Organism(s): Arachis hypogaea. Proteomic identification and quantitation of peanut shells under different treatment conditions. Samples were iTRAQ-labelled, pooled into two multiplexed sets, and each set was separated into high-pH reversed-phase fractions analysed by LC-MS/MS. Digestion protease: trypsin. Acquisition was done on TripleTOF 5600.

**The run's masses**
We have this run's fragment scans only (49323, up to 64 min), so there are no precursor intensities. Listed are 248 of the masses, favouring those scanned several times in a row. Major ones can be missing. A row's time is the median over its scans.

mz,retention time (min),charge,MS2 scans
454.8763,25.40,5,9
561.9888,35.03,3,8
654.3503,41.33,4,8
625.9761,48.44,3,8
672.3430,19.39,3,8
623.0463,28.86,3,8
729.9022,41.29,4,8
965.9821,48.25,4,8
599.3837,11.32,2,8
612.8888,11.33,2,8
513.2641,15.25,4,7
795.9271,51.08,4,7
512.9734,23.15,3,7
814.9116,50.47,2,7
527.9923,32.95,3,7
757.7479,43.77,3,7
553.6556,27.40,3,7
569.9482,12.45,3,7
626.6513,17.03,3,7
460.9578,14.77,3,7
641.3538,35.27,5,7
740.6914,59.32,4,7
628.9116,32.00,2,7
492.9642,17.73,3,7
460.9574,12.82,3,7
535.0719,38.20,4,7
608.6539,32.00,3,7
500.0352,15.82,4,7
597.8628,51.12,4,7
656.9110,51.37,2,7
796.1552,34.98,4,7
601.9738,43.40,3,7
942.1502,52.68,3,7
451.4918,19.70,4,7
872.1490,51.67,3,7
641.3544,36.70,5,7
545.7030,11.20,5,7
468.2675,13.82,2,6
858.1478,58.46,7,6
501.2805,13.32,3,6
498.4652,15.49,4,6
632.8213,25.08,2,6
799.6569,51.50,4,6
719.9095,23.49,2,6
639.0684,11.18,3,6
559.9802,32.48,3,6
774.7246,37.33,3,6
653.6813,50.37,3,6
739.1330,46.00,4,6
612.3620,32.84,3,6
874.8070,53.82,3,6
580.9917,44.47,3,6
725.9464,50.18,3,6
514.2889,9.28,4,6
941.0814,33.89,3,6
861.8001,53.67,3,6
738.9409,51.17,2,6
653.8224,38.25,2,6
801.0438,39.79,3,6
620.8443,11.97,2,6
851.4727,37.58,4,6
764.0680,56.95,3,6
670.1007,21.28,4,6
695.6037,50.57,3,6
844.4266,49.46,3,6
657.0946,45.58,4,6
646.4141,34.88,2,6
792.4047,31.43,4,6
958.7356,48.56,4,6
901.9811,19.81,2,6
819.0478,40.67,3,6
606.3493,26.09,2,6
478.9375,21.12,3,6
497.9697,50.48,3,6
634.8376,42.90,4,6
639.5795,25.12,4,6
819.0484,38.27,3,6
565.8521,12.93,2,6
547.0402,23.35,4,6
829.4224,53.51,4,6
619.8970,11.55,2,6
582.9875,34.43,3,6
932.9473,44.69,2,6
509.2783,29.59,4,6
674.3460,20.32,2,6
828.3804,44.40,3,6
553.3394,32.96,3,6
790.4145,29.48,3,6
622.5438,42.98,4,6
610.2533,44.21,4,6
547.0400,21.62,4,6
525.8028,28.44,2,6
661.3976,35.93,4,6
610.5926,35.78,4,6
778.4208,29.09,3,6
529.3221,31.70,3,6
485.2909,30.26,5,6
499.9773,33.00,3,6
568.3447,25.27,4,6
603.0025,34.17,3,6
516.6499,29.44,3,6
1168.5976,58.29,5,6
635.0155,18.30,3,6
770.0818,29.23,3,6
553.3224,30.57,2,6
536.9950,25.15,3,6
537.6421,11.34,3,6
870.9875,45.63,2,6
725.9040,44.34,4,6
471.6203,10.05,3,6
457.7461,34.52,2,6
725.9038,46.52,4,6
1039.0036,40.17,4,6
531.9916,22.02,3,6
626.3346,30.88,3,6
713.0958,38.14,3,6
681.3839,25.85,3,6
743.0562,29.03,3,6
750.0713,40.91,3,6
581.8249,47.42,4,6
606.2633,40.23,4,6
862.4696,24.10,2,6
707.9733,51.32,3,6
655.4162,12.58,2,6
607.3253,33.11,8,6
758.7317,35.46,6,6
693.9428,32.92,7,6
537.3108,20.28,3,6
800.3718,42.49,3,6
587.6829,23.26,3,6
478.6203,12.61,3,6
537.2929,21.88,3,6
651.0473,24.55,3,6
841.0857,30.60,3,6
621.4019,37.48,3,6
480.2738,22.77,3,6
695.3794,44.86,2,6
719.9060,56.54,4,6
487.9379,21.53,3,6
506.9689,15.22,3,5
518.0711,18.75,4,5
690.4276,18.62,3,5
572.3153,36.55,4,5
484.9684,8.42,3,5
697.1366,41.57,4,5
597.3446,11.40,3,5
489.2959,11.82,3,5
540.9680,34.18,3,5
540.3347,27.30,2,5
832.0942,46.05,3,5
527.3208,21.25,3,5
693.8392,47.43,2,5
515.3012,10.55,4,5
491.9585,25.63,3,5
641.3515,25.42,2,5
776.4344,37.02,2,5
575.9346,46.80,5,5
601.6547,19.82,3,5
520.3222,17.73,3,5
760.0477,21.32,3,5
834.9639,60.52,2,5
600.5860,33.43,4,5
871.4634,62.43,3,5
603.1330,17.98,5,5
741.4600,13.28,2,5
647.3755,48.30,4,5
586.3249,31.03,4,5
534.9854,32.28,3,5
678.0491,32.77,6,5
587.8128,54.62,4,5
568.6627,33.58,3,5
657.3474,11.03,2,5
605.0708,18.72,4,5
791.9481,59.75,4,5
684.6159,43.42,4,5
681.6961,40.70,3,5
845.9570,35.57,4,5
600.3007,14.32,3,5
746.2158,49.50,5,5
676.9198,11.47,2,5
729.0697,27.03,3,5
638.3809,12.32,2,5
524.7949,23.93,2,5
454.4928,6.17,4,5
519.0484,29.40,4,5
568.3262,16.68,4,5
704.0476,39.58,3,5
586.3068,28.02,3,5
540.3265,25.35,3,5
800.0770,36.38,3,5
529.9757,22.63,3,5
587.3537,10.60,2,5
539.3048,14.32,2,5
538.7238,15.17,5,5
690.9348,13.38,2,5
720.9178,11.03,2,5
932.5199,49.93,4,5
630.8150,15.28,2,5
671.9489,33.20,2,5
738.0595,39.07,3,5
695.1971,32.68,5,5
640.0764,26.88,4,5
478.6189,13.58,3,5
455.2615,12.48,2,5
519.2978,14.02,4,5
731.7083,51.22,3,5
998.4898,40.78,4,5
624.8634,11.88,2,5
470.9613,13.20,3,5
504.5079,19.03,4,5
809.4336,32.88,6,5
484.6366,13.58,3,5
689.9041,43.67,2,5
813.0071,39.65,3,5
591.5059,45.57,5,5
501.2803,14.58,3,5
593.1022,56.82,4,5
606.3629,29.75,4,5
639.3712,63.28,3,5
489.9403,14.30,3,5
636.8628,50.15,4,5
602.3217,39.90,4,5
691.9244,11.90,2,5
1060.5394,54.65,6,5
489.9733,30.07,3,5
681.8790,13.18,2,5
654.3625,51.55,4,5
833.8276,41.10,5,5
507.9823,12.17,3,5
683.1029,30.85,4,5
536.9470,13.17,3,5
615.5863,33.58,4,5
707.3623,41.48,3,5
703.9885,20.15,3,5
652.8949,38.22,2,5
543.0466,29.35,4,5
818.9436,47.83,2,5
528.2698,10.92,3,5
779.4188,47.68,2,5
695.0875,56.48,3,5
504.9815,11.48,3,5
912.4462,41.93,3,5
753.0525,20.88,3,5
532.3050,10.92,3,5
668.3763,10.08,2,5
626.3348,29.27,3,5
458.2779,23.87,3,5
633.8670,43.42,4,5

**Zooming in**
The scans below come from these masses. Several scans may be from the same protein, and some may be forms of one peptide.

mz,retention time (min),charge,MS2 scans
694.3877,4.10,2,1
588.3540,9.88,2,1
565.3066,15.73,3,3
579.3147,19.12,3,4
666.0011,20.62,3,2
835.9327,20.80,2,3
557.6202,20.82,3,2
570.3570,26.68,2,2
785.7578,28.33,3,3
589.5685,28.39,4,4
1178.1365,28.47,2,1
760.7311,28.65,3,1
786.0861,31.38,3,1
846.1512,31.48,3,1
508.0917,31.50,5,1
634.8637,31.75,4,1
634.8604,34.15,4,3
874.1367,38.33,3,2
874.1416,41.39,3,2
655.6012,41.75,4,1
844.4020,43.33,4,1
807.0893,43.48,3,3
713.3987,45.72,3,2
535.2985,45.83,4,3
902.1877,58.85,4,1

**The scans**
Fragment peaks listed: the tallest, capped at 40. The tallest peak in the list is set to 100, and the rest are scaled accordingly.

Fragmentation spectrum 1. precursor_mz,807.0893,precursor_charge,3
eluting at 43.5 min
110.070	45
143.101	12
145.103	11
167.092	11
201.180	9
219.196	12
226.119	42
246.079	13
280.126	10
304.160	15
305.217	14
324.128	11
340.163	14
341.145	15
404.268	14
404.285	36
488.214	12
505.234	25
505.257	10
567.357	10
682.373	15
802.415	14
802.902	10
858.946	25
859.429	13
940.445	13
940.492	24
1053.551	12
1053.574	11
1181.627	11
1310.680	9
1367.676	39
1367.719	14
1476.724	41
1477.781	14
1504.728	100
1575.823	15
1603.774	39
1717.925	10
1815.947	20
Peak annotations: imm(H) = 110.07, int. PQ = 226.12, y2 = 280.13, int. PQN = 340.16, b1 = 404.29, y4-NH3 = 488.21, y4 = 505.23, b3 = 682.37, b11++ = 802.42, b12++ = 858.95, b5 = 940.45, b6 = 1053.55, b9 = 1367.68, a10 = 1476.72, b10 = 1504.73, b11 = 1603.77, b13 = 1815.95
Best match: (itraq8)-VYDEELQEGHVLVVPQNF (very high)

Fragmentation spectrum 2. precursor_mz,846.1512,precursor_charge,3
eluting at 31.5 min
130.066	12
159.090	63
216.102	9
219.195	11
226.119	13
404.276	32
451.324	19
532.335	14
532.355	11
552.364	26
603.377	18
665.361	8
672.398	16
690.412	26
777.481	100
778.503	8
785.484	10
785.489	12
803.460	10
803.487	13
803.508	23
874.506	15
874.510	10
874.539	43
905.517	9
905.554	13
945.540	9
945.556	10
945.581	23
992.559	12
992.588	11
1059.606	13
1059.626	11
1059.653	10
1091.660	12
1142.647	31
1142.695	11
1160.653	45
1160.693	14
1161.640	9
Peak annotations: imm(W) = 159.09, int. PQ = 226.12, b1 = 404.28, y1 = 451.32, b2 = 532.34, y2 = 552.36, b3 = 603.38, b4-H2O = 672.40, b4 = 690.41, y4 = 777.48, b5-H2O = 785.48, b5 = 803.49, b6 = 874.54, b7 = 945.56, y7 = 992.56, b8 = 1059.61, b9-H2O = 1142.65, b9 = 1160.65
Best match: (itraq8)-VQASIAANTWVVSGAPQTK(itraq8) (very high)

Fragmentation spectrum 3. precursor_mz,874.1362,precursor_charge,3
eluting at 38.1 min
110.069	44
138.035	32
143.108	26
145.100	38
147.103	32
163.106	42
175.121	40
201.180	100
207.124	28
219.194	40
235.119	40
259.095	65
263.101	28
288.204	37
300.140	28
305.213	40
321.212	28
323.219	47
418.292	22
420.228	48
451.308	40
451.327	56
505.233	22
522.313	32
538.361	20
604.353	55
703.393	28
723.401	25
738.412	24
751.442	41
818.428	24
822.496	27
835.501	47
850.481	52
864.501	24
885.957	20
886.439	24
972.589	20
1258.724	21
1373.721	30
Peak annotations: imm(H) = 110.07, y1 = 175.12, y2 = 288.20, intact tag = 305.21, y4 = 522.31, b3 = 604.35, b4 = 751.44, y7 = 835.50, b5 = 850.48, y15++ = 885.96, y12 = 1373.72
Best match: (itraq8)-N(deam)ALFVPHYNTN(deam)AHSIIYALR (low); or (itraq8)-N(deam)ALFVPHYN(deam)TNAHSIIYALR (very low)

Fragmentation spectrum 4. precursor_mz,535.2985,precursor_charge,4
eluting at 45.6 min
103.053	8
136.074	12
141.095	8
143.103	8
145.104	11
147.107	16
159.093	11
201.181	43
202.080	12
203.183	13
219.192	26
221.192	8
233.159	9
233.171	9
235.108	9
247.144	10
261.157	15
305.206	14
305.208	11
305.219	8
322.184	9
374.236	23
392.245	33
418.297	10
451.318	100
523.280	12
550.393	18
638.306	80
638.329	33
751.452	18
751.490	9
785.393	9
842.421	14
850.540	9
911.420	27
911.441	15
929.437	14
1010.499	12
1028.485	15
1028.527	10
Peak annotations: int. VF = 247.14, int. FL = 261.16, b1 = 392.25, y1 = 451.32, b2 = 523.28, y2 = 550.39, b3 = 638.31, y4 = 751.45, b4 = 785.39, y5 = 850.54, b6-H2O = 911.42, b6 = 929.44, b7-H2O = 1010.50, b7 = 1028.49
Best match: (itraq8)-SMDFGSVFLVSNVK(itraq8) (very high)

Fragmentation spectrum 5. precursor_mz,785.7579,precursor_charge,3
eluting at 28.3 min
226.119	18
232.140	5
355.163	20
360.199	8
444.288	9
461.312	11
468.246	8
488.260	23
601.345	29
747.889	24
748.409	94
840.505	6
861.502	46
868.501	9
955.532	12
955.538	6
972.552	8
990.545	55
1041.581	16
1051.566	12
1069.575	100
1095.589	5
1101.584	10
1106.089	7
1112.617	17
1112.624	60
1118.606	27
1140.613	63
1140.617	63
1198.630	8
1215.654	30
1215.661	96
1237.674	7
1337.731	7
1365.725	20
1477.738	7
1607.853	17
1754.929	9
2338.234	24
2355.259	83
Peak annotations: int. PQ = 226.12, y2 = 232.14, int. PQE = 355.16, y3 = 360.20, b1 = 461.31, int. PQEI = 468.25, y4 = 488.26, y5 = 601.35, b10++ = 747.89, y6 = 748.41, a4 = 840.51, y7 = 861.50, b4 = 868.50, b5 = 955.53, y8 = 990.55, a6 = 1041.58, b6-H2O = 1051.57, b6 = 1069.58, y9-NH3 = 1101.58, a7 = 1112.62, y9 = 1118.61, b7 = 1140.61, y10-NH3 = 1198.63, y10 = 1215.65, b8 = 1237.67, a9 = 1337.73, b9 = 1365.73, b10-NH3 = 1477.74, b11 = 1607.85, b12 = 1754.93, p = 2355.26
Best match: (itraq8)-RPFYSNAPQEIFIQQGR (very high)

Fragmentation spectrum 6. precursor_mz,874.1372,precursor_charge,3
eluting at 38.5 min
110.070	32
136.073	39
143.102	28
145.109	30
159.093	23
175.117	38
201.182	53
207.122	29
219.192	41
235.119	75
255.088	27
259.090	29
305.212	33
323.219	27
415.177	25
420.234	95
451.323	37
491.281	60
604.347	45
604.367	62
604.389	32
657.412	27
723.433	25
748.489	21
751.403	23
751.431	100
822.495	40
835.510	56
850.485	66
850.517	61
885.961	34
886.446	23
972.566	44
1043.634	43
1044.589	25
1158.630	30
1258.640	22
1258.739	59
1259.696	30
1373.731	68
Peak annotations: imm(H) = 110.07, imm(Y) = 136.07, y1 = 175.12, int. PH = 235.12, intact tag = 305.21, int. HYN = 415.18, b1 = 420.23, b2 = 491.28, b3 = 604.37, a4 = 723.43, y6 = 748.49, b4 = 751.43, y7 = 835.51, b5 = 850.49, y15++ = 885.96, y8 = 972.57, y10 = 1158.63, y11 = 1259.70, y12 = 1373.73
Best match: (itraq8)-N(deam)ALFVPHYNTN(deam)AHSIIYALR (high)

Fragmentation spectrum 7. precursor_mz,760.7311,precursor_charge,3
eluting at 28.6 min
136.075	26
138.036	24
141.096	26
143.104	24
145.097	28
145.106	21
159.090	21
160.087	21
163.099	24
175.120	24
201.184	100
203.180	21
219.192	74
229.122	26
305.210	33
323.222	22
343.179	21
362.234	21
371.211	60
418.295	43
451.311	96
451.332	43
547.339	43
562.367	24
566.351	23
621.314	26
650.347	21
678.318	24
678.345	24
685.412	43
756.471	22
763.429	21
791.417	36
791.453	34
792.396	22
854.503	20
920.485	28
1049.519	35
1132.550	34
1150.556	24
Peak annotations: b1 = 362.23, y1 = 451.31, b4 = 621.31, b5 = 678.35, y3 = 685.41, y4 = 756.47, a6 = 763.43, b6 = 791.42, b8 = 1049.52, b9-H2O = 1132.55, b9 = 1150.56
Best match: (itraq8)-GSGN(deam)GIEETIC(cam)TASFK(itraq8) (high)

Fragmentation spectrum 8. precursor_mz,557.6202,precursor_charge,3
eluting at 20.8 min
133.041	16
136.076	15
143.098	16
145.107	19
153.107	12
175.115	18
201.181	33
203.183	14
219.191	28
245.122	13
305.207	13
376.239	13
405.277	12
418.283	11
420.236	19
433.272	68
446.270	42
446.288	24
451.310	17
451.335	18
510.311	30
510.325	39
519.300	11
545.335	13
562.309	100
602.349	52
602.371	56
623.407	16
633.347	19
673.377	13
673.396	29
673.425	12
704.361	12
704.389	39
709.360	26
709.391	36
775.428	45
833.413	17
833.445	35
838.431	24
Peak annotations: y2-NH3 = 245.12, a1 = 405.28, b1 = 433.27, y4 = 446.27, y5 = 545.34, b2 = 562.31, y6 = 602.37, y7 = 673.40, b3 = 709.39, y8 = 833.45, b4 = 838.43
Best match: (itraq8)-QEFEC(cam)AGVALSR (very high)

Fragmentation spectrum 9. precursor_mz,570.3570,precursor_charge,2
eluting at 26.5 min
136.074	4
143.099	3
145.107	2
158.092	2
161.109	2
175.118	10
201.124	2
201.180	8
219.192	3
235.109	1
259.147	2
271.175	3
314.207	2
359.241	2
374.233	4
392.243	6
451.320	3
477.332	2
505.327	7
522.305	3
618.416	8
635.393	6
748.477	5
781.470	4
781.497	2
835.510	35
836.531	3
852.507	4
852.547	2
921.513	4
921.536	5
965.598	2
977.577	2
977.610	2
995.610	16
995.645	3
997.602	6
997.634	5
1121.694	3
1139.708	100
Peak annotations: imm(Y) = 136.07, y1-NH3 = 158.09, y1 = 175.12, y2-NH3 = 271.18, y3 = 359.24, b1 = 392.24, a2 = 477.33, b2 = 505.33, y4 = 522.31, b3 = 618.42, y5 = 635.39, y6 = 748.48, b4 = 781.47, b5 = 852.51, b6 = 965.60, p = 1139.71
Best match: (itraq8)-SIIYALR (very high)

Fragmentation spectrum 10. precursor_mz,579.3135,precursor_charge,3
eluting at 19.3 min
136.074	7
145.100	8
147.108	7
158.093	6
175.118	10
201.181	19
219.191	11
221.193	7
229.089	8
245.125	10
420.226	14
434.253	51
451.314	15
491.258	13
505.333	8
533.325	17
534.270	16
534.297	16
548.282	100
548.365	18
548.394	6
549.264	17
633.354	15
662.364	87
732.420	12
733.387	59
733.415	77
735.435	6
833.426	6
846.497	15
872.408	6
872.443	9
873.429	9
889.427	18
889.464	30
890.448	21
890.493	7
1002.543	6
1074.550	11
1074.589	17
Peak annotations: no ion series assigned
Best match: unidentified

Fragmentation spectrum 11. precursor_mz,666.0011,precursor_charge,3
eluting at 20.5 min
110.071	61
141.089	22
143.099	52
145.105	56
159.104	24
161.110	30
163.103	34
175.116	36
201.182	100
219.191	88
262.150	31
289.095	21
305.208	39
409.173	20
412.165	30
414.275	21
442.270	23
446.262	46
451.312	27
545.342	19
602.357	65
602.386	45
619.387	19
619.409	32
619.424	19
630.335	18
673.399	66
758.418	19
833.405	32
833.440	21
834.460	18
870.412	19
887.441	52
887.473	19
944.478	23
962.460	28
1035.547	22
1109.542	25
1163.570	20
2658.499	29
Relative to scan 8, this peptide measures about 325.14 Da heavier. Recurring here: scan 8's y5, y6, y7 and y8. Moved by the same mass: that scan's b1 to 758.42 (b4 here), b2 to 887.44 (b5 here), b4 to 1163.57 (b7 here).
Peak annotations: y1 = 175.12, y2 = 262.15, int. C(cam)AG = 289.10, y5 = 545.34, y6 = 602.36, y7 = 673.40, b4 = 758.42, y8 = 833.44, b5-NH3 = 870.41, b5 = 887.44, y9-H2O = 944.48, y9 = 962.46, y10 = 1109.54, b7 = 1163.57
Best match: (itraq8)-PNNQEFEC(cam)AGVALSR (very high)

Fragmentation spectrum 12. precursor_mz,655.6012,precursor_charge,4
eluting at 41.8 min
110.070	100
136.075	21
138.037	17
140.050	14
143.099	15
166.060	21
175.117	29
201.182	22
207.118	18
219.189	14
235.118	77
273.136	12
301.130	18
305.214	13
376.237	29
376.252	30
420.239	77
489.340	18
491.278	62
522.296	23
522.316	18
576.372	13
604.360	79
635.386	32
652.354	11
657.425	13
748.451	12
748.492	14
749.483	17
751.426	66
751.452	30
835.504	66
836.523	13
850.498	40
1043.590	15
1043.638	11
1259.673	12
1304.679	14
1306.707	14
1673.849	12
Relative to scan 6, the neutral mass is about 1.01 Da lighter. The peaks in common include that scan's b1, b2, b3, b4, b5, y1 and y7.
Peak annotations: imm(H) = 110.07, imm(Y) = 136.08, y1 = 175.12, int. PH = 235.12, int. HY-CO = 273.14, int. HY = 301.13, intact tag = 305.21, b1 = 420.24, b2 = 491.28, y4 = 522.30, a3 = 576.37, b3 = 604.36, y5 = 635.39, b4 = 751.43, y7 = 835.50, b5 = 850.50, y9 = 1043.59
Best match: (itraq8)-N(deam)ALFVPHYNTNAHSIIYALR (moderate)

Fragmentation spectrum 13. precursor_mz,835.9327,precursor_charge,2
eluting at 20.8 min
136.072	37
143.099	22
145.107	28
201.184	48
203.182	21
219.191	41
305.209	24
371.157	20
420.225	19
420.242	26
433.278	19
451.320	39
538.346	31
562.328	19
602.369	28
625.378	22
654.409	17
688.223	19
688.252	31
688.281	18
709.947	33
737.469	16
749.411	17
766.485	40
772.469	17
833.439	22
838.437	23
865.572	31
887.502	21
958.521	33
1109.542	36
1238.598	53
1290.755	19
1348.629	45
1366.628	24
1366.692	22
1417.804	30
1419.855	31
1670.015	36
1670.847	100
The same neutral mass as scan 8, in a different charge state and at about the same time. Recurring here: that scan's b1, b4, y6 and y8.
Peak annotations: b1 = 433.28, y6 = 602.37, y8 = 833.44, b4 = 838.44, y10 = 1109.54, y11 = 1238.60
Best match: (itraq8)-QEFEC(cam)AGVALSR (moderate)

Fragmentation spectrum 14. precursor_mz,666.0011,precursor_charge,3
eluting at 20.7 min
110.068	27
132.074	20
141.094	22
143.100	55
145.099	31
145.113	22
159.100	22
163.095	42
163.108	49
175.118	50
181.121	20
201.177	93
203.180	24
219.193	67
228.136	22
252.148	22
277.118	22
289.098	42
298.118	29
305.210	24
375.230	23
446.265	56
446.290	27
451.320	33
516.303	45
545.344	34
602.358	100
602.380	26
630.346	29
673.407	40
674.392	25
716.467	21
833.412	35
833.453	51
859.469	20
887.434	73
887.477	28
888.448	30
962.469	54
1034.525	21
Same precursor as scan 11 and at about the same time. Recurring here: scan 11's b5, y1, y5, y6, y7 and y9.
Peak annotations: y1 = 175.12, intact tag = 305.21, y3 = 375.23, y4 = 446.27, b2 = 516.30, y5 = 545.34, y6 = 602.36, b3 = 630.35, y7 = 673.41, y8 = 833.41, b5 = 887.43, y9 = 962.47, b6 = 1034.53
Best match: (itraq8)-PNNQEFEC(cam)AGVALSR (very high)

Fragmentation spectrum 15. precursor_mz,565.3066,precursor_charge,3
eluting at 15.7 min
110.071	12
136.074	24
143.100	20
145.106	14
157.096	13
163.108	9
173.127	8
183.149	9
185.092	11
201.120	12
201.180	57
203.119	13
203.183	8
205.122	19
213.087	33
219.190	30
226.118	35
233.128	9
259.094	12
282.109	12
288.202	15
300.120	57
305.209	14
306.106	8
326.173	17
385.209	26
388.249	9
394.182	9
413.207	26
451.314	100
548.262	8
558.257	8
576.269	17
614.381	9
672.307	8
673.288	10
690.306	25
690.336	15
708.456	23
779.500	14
Peak annotations: imm(Y) = 136.07, a2 = 157.10, b2 = 185.09, int. PD = 213.09, int. PQ = 226.12, b3-H2O = 282.11, b3 = 300.12, int. PDI = 326.17, a4 = 385.21, b4 = 413.21, y1 = 451.31, b5-H2O = 558.26, b5 = 576.27, b6-H2O = 672.31, b6-NH3 = 673.29, b6 = 690.31, y4 = 708.46, y5 = 779.50
Best match: SPDIYNPQAGSLK(itraq8) (very high)

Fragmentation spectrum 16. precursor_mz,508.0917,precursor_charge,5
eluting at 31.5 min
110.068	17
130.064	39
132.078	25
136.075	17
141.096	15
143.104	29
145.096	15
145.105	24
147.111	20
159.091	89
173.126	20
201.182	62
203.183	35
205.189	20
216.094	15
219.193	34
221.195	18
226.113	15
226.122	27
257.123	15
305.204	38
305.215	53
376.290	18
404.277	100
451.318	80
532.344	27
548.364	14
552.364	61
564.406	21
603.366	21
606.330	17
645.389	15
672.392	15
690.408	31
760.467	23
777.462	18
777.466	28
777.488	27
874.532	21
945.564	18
The same neutral mass as scan 2, at another charge and at about the same time. Shared peaks include that scan's b2, b3, b4, b6, b7, y1, y2 and y4.
Peak annotations: imm(W) = 159.09, int. AAN = 257.12, intact tag = 305.22, a1 = 376.29, b1 = 404.28, y1 = 451.32, b2 = 532.34, y2 = 552.36, b3 = 603.37, b4-H2O = 672.39, b4 = 690.41, y4 = 777.49, b6 = 874.53, b7 = 945.56
Best match: (itraq8)-VQASIAANTWVVSGAPQTK(itraq8) (very high)

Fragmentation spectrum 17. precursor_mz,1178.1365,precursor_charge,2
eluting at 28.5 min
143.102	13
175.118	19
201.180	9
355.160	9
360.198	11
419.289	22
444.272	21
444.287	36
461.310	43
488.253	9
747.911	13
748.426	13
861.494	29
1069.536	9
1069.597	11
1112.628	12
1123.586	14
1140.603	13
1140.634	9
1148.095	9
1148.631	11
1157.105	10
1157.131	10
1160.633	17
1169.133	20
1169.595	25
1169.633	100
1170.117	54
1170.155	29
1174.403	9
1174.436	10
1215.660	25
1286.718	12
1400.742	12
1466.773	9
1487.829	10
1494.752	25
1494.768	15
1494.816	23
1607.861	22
The same neutral mass as scan 5, in a different charge state and at about the same time. The peaks in common include that scan's b1, b7, b11, y3, y4, y7 and y10.
Peak annotations: y1 = 175.12, int. PQE = 355.16, y3 = 360.20, b1 = 461.31, y4 = 488.25, y7 = 861.49, b7-NH3 = 1123.59, b7 = 1140.60, p-H2O++ = 1169.13, p-NH3++ = 1169.63, y10 = 1215.66, y12 = 1400.74, a10 = 1466.77, b10 = 1494.77, b11 = 1607.86
Best match: (itraq8)-RPFYSNAPQEIFIQQGR (very high)

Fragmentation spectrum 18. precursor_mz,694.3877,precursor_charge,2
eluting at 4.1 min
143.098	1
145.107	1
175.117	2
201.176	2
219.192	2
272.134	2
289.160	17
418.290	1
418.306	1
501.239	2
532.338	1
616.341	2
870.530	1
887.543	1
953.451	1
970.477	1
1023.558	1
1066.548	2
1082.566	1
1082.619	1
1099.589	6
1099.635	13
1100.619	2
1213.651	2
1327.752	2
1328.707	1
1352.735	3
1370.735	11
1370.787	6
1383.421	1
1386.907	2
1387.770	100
Peak annotations: y1 = 175.12, y2-NH3 = 272.13, y2 = 289.16, b1 = 418.29, y4 = 501.24, b2 = 532.34, b5 = 887.54, y8-NH3 = 953.45, y8 = 970.48, b8 = 1213.65, p = 1387.77
Best match: (itraq8)-LNAQRPDNR (very high)

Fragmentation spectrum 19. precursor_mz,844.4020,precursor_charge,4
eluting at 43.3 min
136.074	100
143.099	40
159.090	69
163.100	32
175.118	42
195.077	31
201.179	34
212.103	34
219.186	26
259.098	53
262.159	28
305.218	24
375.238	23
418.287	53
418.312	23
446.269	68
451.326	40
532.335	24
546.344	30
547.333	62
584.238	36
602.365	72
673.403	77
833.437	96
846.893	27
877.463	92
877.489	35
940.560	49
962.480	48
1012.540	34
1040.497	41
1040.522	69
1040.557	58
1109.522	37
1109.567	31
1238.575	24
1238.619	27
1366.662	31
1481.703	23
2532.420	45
Peak annotations: imm(Y) = 136.07, imm(W) = 159.09, y1 = 175.12, int. NP = 212.10, y3 = 375.24, y4 = 446.27, b2 = 547.33, y6 = 602.37, y7 = 673.40, y8 = 833.44, b6 = 877.46, y9 = 962.48, b7 = 1040.52, y10 = 1109.52, y11 = 1238.58, y12 = 1366.66
Best match: (itraq8)-IESEGGYIETWNPNNQEFEC(cam)AGVALSR (low); or (itraq8)-LESEGGYIETWNPNNQEFEC(cam)AGVALSR (low)

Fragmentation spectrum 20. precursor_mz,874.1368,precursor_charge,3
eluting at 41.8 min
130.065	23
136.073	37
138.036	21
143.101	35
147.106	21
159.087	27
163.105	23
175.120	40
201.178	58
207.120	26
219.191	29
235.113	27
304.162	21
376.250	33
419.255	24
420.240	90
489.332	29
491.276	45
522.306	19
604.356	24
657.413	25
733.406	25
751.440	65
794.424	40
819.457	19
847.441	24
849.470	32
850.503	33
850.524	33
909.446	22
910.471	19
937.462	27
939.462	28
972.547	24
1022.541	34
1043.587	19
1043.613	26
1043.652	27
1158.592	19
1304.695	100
Peak annotations: imm(Y) = 136.07, y1 = 175.12, b1 = 420.24, b2 = 491.28, y4 = 522.31, b3 = 604.36, b4-H2O = 733.41, b4 = 751.44, b5 = 850.50, y8 = 972.55, y9 = 1043.59
Best match: (itraq8)-N(deam)ALFVPHYNTNAHSIIYALR picked at isotope +1 (low); or (itraq8)-N(deam)ALFVPHYNTN(deam)AHSIIYALR (very low); or (itraq8)-N(deam)ALFVPHYN(deam)TNAHSIIYALR (very low)

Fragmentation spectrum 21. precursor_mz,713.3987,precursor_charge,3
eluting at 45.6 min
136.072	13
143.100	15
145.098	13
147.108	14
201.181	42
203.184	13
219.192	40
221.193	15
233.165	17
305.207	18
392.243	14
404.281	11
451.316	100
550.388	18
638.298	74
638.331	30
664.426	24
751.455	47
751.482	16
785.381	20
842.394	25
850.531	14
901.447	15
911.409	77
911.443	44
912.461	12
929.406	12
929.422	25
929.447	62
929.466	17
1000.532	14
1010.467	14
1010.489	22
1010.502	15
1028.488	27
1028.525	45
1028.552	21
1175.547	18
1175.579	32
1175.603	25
Same neutral mass as scan 4, at another charge and at about the same time. The peaks in common include that scan's b1, b4, b6, b7, y1, y2, y4 and y5.
Peak annotations: b1 = 392.24, y1 = 451.32, y2 = 550.39, y3 = 664.43, y4 = 751.46, b4 = 785.38, b5 = 842.39, y5 = 850.53, b6-H2O = 911.41, b6 = 929.42, b7-H2O = 1010.49, b7 = 1028.49, b8 = 1175.58
Best match: (itraq8)-SMDFGSVFLVSNVK(itraq8) (very high)

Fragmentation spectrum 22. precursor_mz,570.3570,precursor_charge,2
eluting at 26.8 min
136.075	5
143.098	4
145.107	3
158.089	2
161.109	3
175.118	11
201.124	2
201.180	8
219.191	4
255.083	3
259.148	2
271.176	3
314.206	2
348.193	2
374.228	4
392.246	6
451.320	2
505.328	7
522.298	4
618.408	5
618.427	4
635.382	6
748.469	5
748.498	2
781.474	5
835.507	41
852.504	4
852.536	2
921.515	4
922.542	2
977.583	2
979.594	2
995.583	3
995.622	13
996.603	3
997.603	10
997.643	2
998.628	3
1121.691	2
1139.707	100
The same precursor as scan 9 and at about the same time. The peaks in common include scan 9's b2, b3, b4, b5, y1, y4, y5 and y6.
Peak annotations: imm(Y) = 136.08, y1-NH3 = 158.09, y1 = 175.12, y2-NH3 = 271.18, b1 = 392.25, b2 = 505.33, y4 = 522.30, b3 = 618.41, y5 = 635.38, y6 = 748.47, b4 = 781.47, b5 = 852.50, p = 1139.71
Best match: (itraq8)-SIIYALR (very high)

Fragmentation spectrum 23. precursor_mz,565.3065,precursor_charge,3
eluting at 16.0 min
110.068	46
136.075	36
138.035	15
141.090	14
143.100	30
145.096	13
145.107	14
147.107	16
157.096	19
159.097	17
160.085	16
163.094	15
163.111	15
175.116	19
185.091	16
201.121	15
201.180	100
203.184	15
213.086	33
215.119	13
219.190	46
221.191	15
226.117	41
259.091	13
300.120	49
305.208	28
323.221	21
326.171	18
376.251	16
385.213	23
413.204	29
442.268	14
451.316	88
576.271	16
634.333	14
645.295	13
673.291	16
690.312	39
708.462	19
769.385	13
The same precursor as scan 15 and at about the same time. The peaks in common include that scan's b2, b3, b4, b5, b6, y1 and y4.
Peak annotations: imm(Y) = 136.08, a2 = 157.10, b2 = 185.09, b3 = 300.12, int. PDI = 326.17, b4 = 413.20, y1 = 451.32, b5 = 576.27, b6-NH3 = 673.29, b6 = 690.31, y4 = 708.46
Best match: SPDIYNPQAGSLK(itraq8) (very high)

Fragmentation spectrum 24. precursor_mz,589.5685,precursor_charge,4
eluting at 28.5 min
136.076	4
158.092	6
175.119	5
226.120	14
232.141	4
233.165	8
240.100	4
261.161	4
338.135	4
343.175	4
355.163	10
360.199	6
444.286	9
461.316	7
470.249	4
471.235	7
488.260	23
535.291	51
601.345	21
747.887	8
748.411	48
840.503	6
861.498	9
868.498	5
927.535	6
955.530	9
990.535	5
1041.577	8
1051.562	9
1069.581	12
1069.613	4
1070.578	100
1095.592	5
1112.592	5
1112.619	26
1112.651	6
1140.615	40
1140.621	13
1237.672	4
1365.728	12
The same neutral mass as scan 5, at another charge and at about the same time. The peaks in common include scan 5's b10++, y2, y3, y4, y5, y6, y7 and y8.
Peak annotations: imm(Y) = 136.08, y1-NH3 = 158.09, y1 = 175.12, int. PQ = 226.12, y2 = 232.14, int. IF-CO = 233.17, int. IF = 261.16, y3-NH3 = 343.18, int. PQE = 355.16, y3 = 360.20, b1 = 461.32, y4-H2O = 470.25, y4-NH3 = 471.24, y4 = 488.26, b6++ = 535.29, y5 = 601.35, b10++ = 747.89, y6 = 748.41, a4 = 840.50, y7 = 861.50, b4 = 868.50, a5 = 927.54, b5 = 955.53, y8 = 990.54, a6 = 1041.58, b6-H2O = 1051.56, b6 = 1069.58, a7 = 1112.62, b7 = 1140.62, b8 = 1237.67, b9 = 1365.73
Best match: (itraq8)-RPFYSNAPQEIFIQQGR (very high)

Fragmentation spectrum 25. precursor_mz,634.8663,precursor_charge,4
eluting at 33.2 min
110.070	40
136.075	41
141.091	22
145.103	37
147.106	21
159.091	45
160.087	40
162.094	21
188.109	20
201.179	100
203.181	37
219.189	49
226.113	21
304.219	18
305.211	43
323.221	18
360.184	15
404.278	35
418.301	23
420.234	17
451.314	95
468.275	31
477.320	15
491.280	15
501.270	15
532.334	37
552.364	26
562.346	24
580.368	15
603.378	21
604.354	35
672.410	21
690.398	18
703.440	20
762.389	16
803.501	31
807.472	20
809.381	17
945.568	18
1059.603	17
Same neutral mass as scan 2, in a different charge state, but 2 min later. The peaks in common include that scan's b2, b3, b4, b5, b7, b8, y1 and y2.
Peak annotations: imm(W) = 159.09, intact tag = 305.21, b1 = 404.28, y1 = 451.31, b2 = 532.33, y2 = 552.36, b3 = 603.38, b4-H2O = 672.41, b4 = 690.40, b5 = 803.50, b7 = 945.57, b8 = 1059.60
Best match: (itraq8)-VQASIAANTWVVSGAPQTK(itraq8) (very high)

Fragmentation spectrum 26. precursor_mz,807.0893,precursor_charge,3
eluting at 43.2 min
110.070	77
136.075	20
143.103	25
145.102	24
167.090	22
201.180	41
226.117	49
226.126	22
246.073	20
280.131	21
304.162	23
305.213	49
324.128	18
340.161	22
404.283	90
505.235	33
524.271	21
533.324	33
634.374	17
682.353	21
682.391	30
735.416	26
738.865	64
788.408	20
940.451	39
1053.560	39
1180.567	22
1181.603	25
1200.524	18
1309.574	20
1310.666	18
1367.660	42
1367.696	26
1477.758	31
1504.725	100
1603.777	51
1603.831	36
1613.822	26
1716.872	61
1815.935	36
The same precursor as scan 1 and at about the same time. The peaks in common include scan 1's b5, b6, b9, b10, b11, b13, y2 and y4.
Peak annotations: imm(H) = 110.07, imm(Y) = 136.08, int. PQ = 226.12, y2 = 280.13, intact tag = 305.21, int. EGH = 324.13, int. PQN = 340.16, b1 = 404.28, y4 = 505.24, b5 = 940.45, b6 = 1053.56, b7 = 1181.60, b8 = 1310.67, b9 = 1367.66, b10 = 1504.73, b11 = 1603.78, b12 = 1716.87, b13 = 1815.94
Best match: (itraq8)-VYDEELQEGHVLVVPQNF (very high)

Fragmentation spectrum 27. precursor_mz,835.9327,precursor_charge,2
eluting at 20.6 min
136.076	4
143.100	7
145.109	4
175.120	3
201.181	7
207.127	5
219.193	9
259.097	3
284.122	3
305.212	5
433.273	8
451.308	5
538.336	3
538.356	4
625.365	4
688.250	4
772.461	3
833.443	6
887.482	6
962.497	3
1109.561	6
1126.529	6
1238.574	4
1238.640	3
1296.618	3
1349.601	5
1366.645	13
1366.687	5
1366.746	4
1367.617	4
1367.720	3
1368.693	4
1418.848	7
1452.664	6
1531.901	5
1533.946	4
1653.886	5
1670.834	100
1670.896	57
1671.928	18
Compared with scan 11, the neutral mass is about 325.13 Da lighter. The peaks in common include scan 11's y1, y8 and y10.
Peak annotations: y1 = 175.12, intact tag = 305.21, b1 = 433.27, y8 = 833.44, y9 = 962.50, y10 = 1109.56, b7 = 1126.53, y11 = 1238.57, b9 = 1296.62
Best match: (itraq8)-QEFEC(cam)AGVALSR (moderate)

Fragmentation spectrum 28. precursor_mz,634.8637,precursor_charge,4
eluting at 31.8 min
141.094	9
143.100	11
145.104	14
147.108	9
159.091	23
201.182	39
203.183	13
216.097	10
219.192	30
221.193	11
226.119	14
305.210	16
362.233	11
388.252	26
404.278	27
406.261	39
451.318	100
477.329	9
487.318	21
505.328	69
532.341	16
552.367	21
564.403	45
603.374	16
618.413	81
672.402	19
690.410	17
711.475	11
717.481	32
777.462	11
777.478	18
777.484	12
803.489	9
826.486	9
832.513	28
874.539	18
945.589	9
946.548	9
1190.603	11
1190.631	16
The same neutral mass as scan 16, at another charge and at about the same time. Recurring here: scan 16's b1, b2, b3, b4, b6, y1, y2 and y4.
Peak annotations: imm(W) = 159.09, int. SGA = 216.10, int. GAP = 226.12, b1 = 404.28, y1 = 451.32, b2 = 532.34, y2 = 552.37, b3 = 603.37, b4-H2O = 672.40, b4 = 690.41, y4 = 777.48, b5 = 803.49, b6 = 874.54
Best match: (itraq8)-VQASIAANTWVVSGAPQTK(itraq8) (very high)
Further peaks fit a co-eluting peptide: (itraq8)-TVLVDNEDFLK(itraq8), charge 3, m/z 634.37; its peaks: b2 = 505.33, y2 = 564.40, b3 = 618.41, y3 = 711.48, b4 = 717.48, b5 = 832.51, b6 = 946.55

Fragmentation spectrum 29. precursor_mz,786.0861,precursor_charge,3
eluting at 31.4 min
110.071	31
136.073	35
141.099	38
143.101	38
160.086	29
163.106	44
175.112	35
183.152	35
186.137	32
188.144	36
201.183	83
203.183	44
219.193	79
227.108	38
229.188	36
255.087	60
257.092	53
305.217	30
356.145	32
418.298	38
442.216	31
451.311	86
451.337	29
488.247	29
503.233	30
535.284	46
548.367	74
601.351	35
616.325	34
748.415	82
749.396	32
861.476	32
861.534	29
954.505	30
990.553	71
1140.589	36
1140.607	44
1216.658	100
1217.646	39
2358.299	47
Compared with scan 5, the neutral mass is about 0.98 Da heavier. The peaks in common include that scan's b7, y5, y6 and y8. Shifted by that mass: scan 5's y10 to 1216.66.
Peak annotations: imm(Y) = 136.07, intact tag = 305.22, b6++ = 535.28, y5 = 601.35, y6 = 748.42, y8 = 990.55, b7 = 1140.61, y10 = 1216.66
Best match: (itraq8)-RPFYSNAPQ(deam)EIFIQQGR (moderate); or (itraq8)-RPFYSNAPQEIFIQQGR picked at isotope +1 (very low)

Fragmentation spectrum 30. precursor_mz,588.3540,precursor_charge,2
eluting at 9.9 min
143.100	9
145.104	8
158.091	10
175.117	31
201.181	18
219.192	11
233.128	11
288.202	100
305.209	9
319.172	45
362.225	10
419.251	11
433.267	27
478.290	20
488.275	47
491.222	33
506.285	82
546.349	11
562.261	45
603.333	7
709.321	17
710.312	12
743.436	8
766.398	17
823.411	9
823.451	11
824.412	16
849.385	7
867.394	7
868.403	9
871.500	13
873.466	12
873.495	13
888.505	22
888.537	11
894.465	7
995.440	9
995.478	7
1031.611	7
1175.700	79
Peak annotations: y1-NH3 = 158.09, y1 = 175.12, y2 = 288.20, intact tag = 305.21, b1 = 433.27, b2 = 546.35, y6 = 743.44, b5 = 888.51, p = 1175.70
Best match: (itraq8)-QIVQN(deam)LR (high); or (itraq8)-QIVQ(deam)NLR (very low)

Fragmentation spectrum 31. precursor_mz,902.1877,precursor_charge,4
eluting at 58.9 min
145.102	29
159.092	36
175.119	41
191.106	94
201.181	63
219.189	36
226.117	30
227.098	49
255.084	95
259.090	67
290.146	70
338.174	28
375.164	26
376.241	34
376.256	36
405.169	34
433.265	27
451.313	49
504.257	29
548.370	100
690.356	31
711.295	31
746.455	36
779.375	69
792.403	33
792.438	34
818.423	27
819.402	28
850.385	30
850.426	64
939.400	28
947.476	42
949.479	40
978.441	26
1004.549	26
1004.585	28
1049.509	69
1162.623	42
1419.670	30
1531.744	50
Peak annotations: y1 = 175.12, y2 = 290.15, b1 = 376.26, y3 = 405.17, b2 = 433.27, y6 = 779.38, b5 = 818.42, b6 = 947.48, y9 = 1049.51, b12 = 1531.74
Best match: (itraq8)-AGQEQENEGGNIFSGFTPEFLAQAFQVDDR (high)

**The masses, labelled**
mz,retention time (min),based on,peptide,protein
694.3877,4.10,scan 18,(itraq8)-LNAQRPDNR,Cupin type-1 domain-containing protein (A0A445CPR7)
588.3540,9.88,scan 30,(itraq8)-QIVQN(deam)LR (site uncertain),Cupin type-1 domain-containing protein (A0A445CPR7)
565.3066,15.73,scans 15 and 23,SPDIYNPQAGSLK(itraq8),Cupin type-1 domain-containing protein (A0A445CPR7)
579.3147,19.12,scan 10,unlabelled,-
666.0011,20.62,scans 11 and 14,(itraq8)-PNNQEFEC(cam)AGVALSR,Cupin type-1 domain-containing protein (A0A445CPR7)
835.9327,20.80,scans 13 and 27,(itraq8)-QEFEC(cam)AGVALSR (uncertain),"Cupin type-1 domain-containing protein (A0A445CPR7), if the peptide is right"
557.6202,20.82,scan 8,(itraq8)-QEFEC(cam)AGVALSR,Cupin type-1 domain-containing protein (A0A445CPR7)
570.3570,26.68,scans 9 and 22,(itraq8)-SIIYALR,Cupin type-1 domain-containing protein (A0A445CPR7)
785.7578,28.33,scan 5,(itraq8)-RPFYSNAPQEIFIQQGR,Cupin type-1 domain-containing protein (A0A445CPR7)
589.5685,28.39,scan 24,(itraq8)-RPFYSNAPQEIFIQQGR,Cupin type-1 domain-containing protein (A0A445CPR7)
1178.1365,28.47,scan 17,(itraq8)-RPFYSNAPQEIFIQQGR,Cupin type-1 domain-containing protein (A0A445CPR7)
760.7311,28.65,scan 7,(itraq8)-GSGN(deam)GIEETIC(cam)TASFK(itraq8),a variant or close relative of Cupin type-1 domain-containing protein (A0A445CPR7)
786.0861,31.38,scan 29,(itraq8)-RPFYSNAPQ(deam)EIFIQQGR (uncertain),"Cupin type-1 domain-containing protein (A0A445CPR7), if the peptide is right"
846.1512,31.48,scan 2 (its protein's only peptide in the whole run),(itraq8)-VQASIAANTWVVSGAPQTK(itraq8),Nascent polypeptide-associated complex subunit beta (A0A445E4V3) (rests on one peptide)
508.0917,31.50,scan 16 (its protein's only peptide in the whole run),(itraq8)-VQASIAANTWVVSGAPQTK(itraq8),Nascent polypeptide-associated complex subunit beta (A0A445E4V3) (rests on one peptide)
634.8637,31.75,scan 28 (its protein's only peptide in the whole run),(itraq8)-VQASIAANTWVVSGAPQTK(itraq8),Nascent polypeptide-associated complex subunit beta (A0A445E4V3) (rests on one peptide)
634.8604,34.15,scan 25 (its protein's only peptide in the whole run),(itraq8)-VQASIAANTWVVSGAPQTK(itraq8),Nascent polypeptide-associated complex subunit beta (A0A445E4V3) (rests on one peptide)
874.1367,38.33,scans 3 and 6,(itraq8)-N(deam)ALFVPHYNTN(deam)AHSIIYALR,Cupin type-1 domain-containing protein (A0A445CPR7)
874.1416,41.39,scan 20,(itraq8)-N(deam)ALFVPHYNTNAHSIIYALR picked at isotope +1 (modification uncertain),Cupin type-1 domain-containing protein (A0A445CPR7)
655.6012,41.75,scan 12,(itraq8)-N(deam)ALFVPHYNTNAHSIIYALR (uncertain),"Cupin type-1 domain-containing protein (A0A445CPR7), if the peptide is right"
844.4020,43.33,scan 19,(itraq8)-IESEGGYIETWNPNNQEFEC(cam)AGVALSR (I or L uncertain),Cupin type-1 domain-containing protein (A0A445CPR7)
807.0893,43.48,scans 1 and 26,(itraq8)-VYDEELQEGHVLVVPQNF,Cupin type-1 domain-containing protein (A0A445CPR7)
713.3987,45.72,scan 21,(itraq8)-SMDFGSVFLVSNVK(itraq8),Ribonuclease (A0A444ZY78)
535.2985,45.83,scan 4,(itraq8)-SMDFGSVFLVSNVK(itraq8),Ribonuclease (A0A444ZY78)
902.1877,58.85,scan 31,(itraq8)-AGQEQENEGGNIFSGFTPEFLAQAFQVDDR,a variant or close relative of Cupin type-1 domain-containing protein (A0A445CPR7)

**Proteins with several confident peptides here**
- Scans 1, 5, 6, 7, 8, 9, 11, 14, 15, 17, 18, 19, 20, 22, 23, 24, 26, 30 and 31: 12 peptides of Cupin type-1 domain-containing protein (Ahy_A06g027766, A0A445CPR7) or of its close relatives. Scans 3, 12, 13, 27 and 29 may belong here too.